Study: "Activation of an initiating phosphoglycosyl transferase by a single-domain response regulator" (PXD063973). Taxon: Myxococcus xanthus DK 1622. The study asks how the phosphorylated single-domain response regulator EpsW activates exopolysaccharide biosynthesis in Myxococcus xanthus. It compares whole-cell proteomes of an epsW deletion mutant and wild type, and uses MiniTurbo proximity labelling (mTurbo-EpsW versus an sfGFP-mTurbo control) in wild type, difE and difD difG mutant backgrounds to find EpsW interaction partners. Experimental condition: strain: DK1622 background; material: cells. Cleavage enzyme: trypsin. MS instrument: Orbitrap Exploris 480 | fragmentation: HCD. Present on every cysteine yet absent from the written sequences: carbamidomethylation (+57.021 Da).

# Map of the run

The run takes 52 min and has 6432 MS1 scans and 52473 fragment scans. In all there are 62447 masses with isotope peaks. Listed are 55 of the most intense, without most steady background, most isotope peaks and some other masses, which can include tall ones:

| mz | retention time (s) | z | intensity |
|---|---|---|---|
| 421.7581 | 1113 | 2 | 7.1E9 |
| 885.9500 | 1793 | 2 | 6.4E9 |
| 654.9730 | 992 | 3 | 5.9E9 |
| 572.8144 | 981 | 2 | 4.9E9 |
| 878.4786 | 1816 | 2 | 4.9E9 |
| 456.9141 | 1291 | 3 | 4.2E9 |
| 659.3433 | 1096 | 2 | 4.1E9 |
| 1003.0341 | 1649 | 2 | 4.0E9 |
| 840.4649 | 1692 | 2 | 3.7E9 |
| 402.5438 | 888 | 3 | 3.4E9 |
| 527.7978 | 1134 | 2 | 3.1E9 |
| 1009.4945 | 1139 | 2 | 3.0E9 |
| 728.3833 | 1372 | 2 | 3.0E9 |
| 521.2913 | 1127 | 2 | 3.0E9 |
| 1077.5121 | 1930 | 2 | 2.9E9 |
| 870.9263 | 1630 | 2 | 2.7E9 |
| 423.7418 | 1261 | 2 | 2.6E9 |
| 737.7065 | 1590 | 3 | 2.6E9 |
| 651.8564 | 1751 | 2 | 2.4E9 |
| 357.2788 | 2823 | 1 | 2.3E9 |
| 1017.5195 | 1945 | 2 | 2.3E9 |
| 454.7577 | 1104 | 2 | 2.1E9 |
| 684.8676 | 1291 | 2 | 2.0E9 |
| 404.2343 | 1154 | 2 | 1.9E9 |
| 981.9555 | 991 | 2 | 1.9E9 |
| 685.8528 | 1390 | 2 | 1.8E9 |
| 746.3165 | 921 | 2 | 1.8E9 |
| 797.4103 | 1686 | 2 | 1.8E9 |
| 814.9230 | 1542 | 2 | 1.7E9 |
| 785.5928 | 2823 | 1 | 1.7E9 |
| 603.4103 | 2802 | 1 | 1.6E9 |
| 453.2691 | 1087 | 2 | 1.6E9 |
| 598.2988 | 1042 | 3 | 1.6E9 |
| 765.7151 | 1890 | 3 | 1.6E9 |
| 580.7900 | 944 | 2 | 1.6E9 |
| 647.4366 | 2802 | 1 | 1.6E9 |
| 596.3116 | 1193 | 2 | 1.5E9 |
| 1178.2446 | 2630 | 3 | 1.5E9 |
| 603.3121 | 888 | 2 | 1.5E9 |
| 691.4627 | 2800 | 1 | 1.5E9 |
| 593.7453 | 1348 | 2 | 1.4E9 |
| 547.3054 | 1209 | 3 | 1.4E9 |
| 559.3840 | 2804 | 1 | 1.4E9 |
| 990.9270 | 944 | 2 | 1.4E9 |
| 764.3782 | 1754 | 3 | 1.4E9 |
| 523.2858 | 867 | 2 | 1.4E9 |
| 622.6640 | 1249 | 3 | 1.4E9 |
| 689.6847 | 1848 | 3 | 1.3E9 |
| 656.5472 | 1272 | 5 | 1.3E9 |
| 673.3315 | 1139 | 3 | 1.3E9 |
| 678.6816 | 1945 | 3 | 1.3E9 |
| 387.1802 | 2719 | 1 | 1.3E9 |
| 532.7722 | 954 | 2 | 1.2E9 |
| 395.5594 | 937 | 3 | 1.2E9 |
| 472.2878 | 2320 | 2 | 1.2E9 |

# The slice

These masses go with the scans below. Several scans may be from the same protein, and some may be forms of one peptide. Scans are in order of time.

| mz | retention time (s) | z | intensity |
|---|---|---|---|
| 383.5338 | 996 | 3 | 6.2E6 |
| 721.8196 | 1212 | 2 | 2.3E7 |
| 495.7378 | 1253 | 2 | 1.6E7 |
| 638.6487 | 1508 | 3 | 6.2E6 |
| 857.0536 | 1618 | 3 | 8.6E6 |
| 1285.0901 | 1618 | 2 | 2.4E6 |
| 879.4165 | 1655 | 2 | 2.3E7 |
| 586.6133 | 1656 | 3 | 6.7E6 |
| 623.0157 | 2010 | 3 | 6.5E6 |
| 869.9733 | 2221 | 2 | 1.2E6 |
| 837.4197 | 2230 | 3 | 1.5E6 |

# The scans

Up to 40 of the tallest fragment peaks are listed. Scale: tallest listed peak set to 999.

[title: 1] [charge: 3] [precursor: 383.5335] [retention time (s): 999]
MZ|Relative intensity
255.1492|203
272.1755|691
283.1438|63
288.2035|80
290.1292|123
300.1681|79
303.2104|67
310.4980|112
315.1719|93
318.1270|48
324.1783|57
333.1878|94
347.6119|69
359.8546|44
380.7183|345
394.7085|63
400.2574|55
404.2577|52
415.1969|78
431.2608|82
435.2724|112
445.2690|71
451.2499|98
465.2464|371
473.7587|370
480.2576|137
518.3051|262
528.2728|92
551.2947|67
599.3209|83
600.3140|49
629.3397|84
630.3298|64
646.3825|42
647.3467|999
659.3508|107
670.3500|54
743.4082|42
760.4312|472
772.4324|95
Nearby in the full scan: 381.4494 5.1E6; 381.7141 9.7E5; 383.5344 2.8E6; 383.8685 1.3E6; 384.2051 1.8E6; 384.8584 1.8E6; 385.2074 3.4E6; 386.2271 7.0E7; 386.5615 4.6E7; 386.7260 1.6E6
Marked peaks:
647.3467  y5
272.1755  int WI-28
760.4312  y6
465.2464  y7-17^2
473.7587  y7^2
380.7183  y6^2
518.3051  y4
315.1719  y5-18^2
629.3397  y5-18
300.1681  int WI
303.2104  y2
324.1783  y5^2
404.2577  y3
318.1270  int MW
359.8546  y8^3
743.4082  y6-17
Assignment: AMWIENTKR
Est. probability: 0.99

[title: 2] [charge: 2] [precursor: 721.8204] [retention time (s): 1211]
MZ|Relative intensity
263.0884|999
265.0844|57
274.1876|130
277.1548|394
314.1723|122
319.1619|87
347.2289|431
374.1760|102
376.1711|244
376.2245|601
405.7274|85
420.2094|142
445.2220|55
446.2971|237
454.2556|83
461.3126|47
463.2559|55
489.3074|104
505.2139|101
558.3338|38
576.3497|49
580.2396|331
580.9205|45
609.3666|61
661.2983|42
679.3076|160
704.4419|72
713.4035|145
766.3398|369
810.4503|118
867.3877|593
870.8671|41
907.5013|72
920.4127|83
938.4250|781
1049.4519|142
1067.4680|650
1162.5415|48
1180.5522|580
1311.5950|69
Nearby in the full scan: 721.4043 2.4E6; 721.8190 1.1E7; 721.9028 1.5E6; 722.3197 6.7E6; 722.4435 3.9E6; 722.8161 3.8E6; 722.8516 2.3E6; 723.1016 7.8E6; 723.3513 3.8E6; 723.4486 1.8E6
Marked peaks:
263.0884  b2
938.4250  y9
1067.4680  y10
867.3877  y8
1180.5522  y11
766.3398  y7
580.2396  y5
376.1711  b3
679.3076  y6
420.2094  y4
1049.4519  y10-18
314.1723  int LEA
374.1760  int MLE
505.2139  b4
319.1619  y3
920.4127  y9-18
1311.5950  y12
1162.5415  y11-18
661.2983  y6-18
Assignment: MMLEATSVCTDGK
Est. probability: 0.99

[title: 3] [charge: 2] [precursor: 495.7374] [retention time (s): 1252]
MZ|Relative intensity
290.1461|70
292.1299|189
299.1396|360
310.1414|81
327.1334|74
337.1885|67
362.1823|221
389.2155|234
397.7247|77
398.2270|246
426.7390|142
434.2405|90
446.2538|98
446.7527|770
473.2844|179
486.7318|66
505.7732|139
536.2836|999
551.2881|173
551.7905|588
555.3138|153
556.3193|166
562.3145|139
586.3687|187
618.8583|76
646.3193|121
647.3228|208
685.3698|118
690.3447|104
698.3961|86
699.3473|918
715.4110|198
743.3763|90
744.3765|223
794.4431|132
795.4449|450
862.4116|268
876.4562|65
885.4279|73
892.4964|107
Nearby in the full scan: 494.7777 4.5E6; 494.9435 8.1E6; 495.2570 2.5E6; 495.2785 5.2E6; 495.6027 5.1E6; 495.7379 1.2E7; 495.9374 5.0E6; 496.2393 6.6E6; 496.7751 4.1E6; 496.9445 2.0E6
Marked peaks:
536.2836  y4
699.3473  y5
862.4116  y6
389.2155  y3
292.1299  b3
290.1461  y2
486.7318  precursor-18^2
Assignment: GAYYFVDR
Est. probability: 0.99

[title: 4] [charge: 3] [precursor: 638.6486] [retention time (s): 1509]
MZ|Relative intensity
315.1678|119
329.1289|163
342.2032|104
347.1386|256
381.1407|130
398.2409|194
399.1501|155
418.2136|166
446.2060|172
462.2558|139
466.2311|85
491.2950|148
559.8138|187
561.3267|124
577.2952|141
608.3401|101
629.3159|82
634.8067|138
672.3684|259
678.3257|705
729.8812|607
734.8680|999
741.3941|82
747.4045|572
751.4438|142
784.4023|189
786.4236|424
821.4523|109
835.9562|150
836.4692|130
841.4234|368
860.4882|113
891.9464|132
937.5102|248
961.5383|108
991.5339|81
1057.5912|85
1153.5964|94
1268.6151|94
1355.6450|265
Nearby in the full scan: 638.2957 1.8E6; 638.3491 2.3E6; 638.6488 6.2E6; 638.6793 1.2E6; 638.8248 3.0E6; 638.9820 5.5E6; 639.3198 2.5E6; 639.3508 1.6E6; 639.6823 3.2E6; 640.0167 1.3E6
Marked peaks:
734.8680  y13^2
678.3257  y12^2
841.4234  y15^2
1355.6450  y12
347.1386  b3
937.5102  y8
784.4023  y14^2
446.2060  b4
418.2136  a4
329.1289  b3-18
491.2950  y4
751.4438  y6
577.2952  y10^2
634.8067  y11^2
891.9464  y16^2
315.1678  int TNV
1268.6151  y11
Assignment: MTNVISDSEGEIFSTKR
Est. probability: 0.99
Likely also present: EGETIWVSVEK, 2+, precursor 638.82. Ions: y4 462.2558, y5 561.3267, y6 747.4045, y7 860.4882, y8 961.5383

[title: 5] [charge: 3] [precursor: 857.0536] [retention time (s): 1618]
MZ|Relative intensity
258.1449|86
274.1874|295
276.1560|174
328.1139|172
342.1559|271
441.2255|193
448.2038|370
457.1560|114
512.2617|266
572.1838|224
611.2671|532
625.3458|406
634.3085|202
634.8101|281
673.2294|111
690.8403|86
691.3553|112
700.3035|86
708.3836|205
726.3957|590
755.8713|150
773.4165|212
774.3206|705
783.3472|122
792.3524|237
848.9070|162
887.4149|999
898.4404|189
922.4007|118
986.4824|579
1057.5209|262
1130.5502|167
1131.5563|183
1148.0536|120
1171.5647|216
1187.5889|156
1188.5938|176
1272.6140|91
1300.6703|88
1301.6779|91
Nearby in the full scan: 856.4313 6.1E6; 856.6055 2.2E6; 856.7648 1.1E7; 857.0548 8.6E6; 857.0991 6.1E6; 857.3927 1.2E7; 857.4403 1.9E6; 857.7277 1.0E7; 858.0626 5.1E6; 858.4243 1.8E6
Marked peaks:
887.4149  y7
726.3957  b7
986.4824  y8
611.2671  y5
625.3458  b6
448.2038  y4
342.1559  b3
512.2617  b5
1057.5209  y9
792.3524  b15^2
572.1838  int PDDED
1171.5647  y10
708.3836  b7-18
441.2255  b4
276.1560  y2
328.1139  int PDD
783.3472  b15-18^2
922.4007  y16^2
457.1560  int PDDE
673.2294  int PDDEDT
1272.6140  y11
258.1449  y2-18
Assignment: GHFVALTPDDEDTNAVLYYGDEK
Est. probability: 0.90

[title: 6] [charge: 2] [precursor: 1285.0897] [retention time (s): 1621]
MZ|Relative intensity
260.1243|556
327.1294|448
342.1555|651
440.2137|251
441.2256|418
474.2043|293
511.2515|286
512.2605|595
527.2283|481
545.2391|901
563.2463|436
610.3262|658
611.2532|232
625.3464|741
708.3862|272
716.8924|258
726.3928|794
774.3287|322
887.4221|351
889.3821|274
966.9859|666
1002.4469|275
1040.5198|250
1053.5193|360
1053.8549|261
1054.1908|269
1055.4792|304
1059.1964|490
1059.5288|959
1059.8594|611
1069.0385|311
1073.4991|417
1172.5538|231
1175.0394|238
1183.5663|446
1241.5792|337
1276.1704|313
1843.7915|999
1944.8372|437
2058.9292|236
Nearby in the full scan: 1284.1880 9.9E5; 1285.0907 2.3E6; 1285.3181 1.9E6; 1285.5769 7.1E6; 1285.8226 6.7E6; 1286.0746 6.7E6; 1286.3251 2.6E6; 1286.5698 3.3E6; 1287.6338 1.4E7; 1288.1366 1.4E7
The same neutral mass as scan 5, in a different charge state and at about the same time. Shared peaks include that scan's b3, b4, b5, b6, b7 and y7.
Marked peaks:
1843.7915  y16
726.3928  b7
625.3464  b6
342.1555  b3
512.2605  b5
1944.8372  y17
441.2256  b4
887.4221  y7
774.3287  y6
708.3862  b7-18
Assignment: GHFVALTPDDEDTNAVLYYGDEK
Est. probability: 0.90

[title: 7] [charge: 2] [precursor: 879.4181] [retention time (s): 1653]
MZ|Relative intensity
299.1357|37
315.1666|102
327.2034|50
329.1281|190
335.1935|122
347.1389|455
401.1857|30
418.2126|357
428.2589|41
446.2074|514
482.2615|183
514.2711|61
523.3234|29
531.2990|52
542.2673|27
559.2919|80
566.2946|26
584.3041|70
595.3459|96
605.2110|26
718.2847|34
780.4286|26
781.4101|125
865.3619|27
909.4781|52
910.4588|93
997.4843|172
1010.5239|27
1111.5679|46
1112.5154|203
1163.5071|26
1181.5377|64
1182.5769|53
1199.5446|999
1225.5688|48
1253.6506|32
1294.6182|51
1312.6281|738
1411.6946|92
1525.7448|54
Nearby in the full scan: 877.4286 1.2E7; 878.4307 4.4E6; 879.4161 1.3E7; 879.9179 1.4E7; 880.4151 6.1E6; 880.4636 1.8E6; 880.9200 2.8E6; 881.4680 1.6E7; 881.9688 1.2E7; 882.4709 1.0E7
Against scan 4, this peptide measures about 156.10 Da lighter. Recurring here: scan 4's b3 and b4. Shifted by that mass: that scan's y4 to 335.1935 (y3 here), y6 to 595.3459 (y5 here), y8 to 781.4101 (y7 here), y11 to 1112.5154 (y10 here), y12 to 1199.5446 (y11 here).
Marked peaks:
1199.5446  y11
1312.6281  y12
446.2074  b4
347.1389  b3
418.2126  a4
1112.5154  y10
329.1281  b3-18
482.2615  y4
997.4843  y9
781.4101  y7
335.1935  y3
315.1666  int TNV
595.3459  y5
910.4588  y8
1411.6946  y13
559.2919  b5
1181.5377  y11-18
1525.7448  y14
531.2990  a5
1294.6182  y12-18
327.2034  int NVI
542.2673  b5-17
Assignment: MTNVISDSEGEIFSTK
Est. probability: 0.99

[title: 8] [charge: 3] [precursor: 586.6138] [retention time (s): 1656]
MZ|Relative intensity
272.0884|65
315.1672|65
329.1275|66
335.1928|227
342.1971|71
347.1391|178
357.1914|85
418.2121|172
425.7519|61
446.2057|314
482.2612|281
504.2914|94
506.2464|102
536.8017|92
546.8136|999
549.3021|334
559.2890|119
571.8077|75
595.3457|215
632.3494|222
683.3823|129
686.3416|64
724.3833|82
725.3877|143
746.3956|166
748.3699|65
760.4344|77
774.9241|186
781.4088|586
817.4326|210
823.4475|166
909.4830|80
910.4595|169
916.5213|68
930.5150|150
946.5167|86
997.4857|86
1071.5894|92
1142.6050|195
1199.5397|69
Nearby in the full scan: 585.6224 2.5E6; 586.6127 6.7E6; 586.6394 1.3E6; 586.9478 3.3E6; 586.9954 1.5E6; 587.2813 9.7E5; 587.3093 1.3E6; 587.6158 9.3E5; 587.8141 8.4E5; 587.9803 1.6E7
Same neutral mass as scan 7, at another charge and at about the same time. Recurring here: that scan's b5, y3, y4, y5, y7, y8, y9 and y11.
Marked peaks:
781.4088  y7
446.2057  b4
482.2612  y4
335.1928  y3
595.3457  y5
347.1391  b3
418.2121  a4
910.4595  y8
559.2890  b5
997.4857  y9
724.3833  y6
1199.5397  y11
329.1275  b3-18
315.1672  int TNV
Assignment: MTNVISDSEGEIFSTK
Est. probability: 0.99

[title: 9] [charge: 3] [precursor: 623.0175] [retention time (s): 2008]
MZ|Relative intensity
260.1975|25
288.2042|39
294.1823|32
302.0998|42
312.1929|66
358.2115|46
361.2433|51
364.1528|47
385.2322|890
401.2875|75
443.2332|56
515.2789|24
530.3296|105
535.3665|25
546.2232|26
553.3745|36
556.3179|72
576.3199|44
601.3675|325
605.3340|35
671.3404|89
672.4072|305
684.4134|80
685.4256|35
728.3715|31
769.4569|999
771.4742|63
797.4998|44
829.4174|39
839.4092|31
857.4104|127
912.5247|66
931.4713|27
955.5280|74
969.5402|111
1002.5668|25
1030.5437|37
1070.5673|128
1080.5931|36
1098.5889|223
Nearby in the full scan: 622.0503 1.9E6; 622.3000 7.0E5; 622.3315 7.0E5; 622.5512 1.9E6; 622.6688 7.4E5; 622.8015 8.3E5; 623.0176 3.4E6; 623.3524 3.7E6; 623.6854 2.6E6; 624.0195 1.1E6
Marked peaks:
769.4569  y7
385.2322  y7^2
601.3675  y5
672.4072  y6
1098.5889  b10
969.5402  b9
530.3296  y4
671.3404  int PLTMLD
684.4134  b6
401.2875  y3
955.5280  y9
556.3179  int PLTML
312.1929  int PLT
912.5247  b8
443.2332  int PLTM
797.4998  b7
302.0998  int DGE
288.2042  y2
1080.5931  b10-18
553.3745  b5
294.1823  int PLT-18
535.3665  b5-18
Assignment: KIPLTMLDGEPAAELLR
Est. probability: 0.99

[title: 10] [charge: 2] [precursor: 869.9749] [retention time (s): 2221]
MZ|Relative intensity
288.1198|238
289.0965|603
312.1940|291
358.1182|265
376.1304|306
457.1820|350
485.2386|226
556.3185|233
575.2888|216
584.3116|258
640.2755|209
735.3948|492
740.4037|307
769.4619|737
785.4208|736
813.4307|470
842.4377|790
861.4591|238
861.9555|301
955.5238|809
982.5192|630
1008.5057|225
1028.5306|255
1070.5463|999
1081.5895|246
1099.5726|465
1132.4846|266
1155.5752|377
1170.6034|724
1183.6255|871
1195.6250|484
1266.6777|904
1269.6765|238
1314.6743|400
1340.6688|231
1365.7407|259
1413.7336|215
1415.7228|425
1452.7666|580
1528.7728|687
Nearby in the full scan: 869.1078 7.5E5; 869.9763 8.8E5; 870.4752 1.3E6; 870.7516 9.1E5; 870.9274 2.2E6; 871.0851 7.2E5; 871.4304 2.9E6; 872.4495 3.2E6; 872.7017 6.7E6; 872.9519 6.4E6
Compared with scan 9, this peptide measures about 128.10 Da lighter. The peaks in common include scan 9's y7 and y9. Moved by the same mass: that scan's b6 to 556.3185 (b5 here).
Marked peaks:
1070.5463  y10
1183.6255  y11
955.5238  y9
769.4619  y7
813.4307  y15^2
1415.7228  y13
1314.6743  y12
861.9555  precursor-17^2 M+1
312.1940  int PLT
861.4591  precursor-17^2
556.3185  b5
Assignment: IPLTMLDGEPAAELLR
Est. probability: 0.90
Likely also present: VIDGSVAADFTYEIIK, 2+, precursor 870.96. Ions: y8 1028.5306, y9 1099.5726, y10 1170.6034, y11 1269.6765, y13 1413.7336

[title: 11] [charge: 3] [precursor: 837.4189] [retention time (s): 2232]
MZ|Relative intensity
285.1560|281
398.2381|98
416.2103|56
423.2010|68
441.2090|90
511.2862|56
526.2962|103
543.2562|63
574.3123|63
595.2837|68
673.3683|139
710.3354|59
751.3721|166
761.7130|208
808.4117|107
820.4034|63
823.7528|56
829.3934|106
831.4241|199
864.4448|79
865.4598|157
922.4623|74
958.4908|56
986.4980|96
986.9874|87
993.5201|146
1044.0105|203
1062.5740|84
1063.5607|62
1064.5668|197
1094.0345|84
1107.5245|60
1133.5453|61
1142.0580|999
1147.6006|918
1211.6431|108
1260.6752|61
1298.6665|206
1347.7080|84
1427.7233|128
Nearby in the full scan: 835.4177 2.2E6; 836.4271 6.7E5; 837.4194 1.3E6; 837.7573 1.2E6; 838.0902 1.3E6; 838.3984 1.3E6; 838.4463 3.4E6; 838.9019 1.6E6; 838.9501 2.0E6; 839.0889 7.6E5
Marked peaks:
1142.0580  y20^2
761.7130  y20^3
1044.0105  y18^2
831.4241  precursor-18^3
751.3721  y7
808.4117  y14^2
986.4980  y17^2
864.4448  y8
595.2837  y5
1133.5453  y20-17^2
Assignment: QVPVDENLPLIYNELGVYEGAR with a sodium ion in place of a proton (+21.982 Da) (unlocalised)
Est. probability: 0.40

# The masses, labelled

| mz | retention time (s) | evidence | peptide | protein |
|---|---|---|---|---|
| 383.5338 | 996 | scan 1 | AMWIENTKR | Lipoprotein (Q1CZ57) |
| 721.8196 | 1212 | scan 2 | MMLEATSVCTDGK | Lipoprotein (Q1CZ57) |
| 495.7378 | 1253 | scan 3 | GAYYFVDR | Lipoprotein (Q1CZ57) |
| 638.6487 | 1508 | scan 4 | MTNVISDSEGEIFSTKR | Lipoprotein (Q1CZ57) |
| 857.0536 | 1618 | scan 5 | GHFVALTPDDEDTNAVLYYGDEK | Lipoprotein (Q1CZ57) |
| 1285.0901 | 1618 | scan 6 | GHFVALTPDDEDTNAVLYYGDEK | Lipoprotein (Q1CZ57) |
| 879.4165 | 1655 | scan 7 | MTNVISDSEGEIFSTK | Lipoprotein (Q1CZ57) |
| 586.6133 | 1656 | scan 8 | MTNVISDSEGEIFSTK | Lipoprotein (Q1CZ57) |
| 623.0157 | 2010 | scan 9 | KIPLTMLDGEPAAELLR | Lipoprotein (Q1CZ57) |
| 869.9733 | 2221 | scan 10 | IPLTMLDGEPAAELLR | Lipoprotein (Q1CZ57) |
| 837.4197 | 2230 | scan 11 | QVPVDENLPLIYNELGVYEGAR plus a sodium ion in place of a proton (+21.982 Da), site not determined (only a guess) | Lipoprotein (Q1CZ57), if the peptide is right |

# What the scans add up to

- Scans 1, 2, 3, 4, 5, 6, 7, 8, 9 and 10: 8 peptides of Lipoprotein (MXAN_6185, Q1CZ57). These scans cover residues 38-73, 132-148, 170-177, 202-218 and 231-239 of its 274 residues. Scan 11 may belong here too.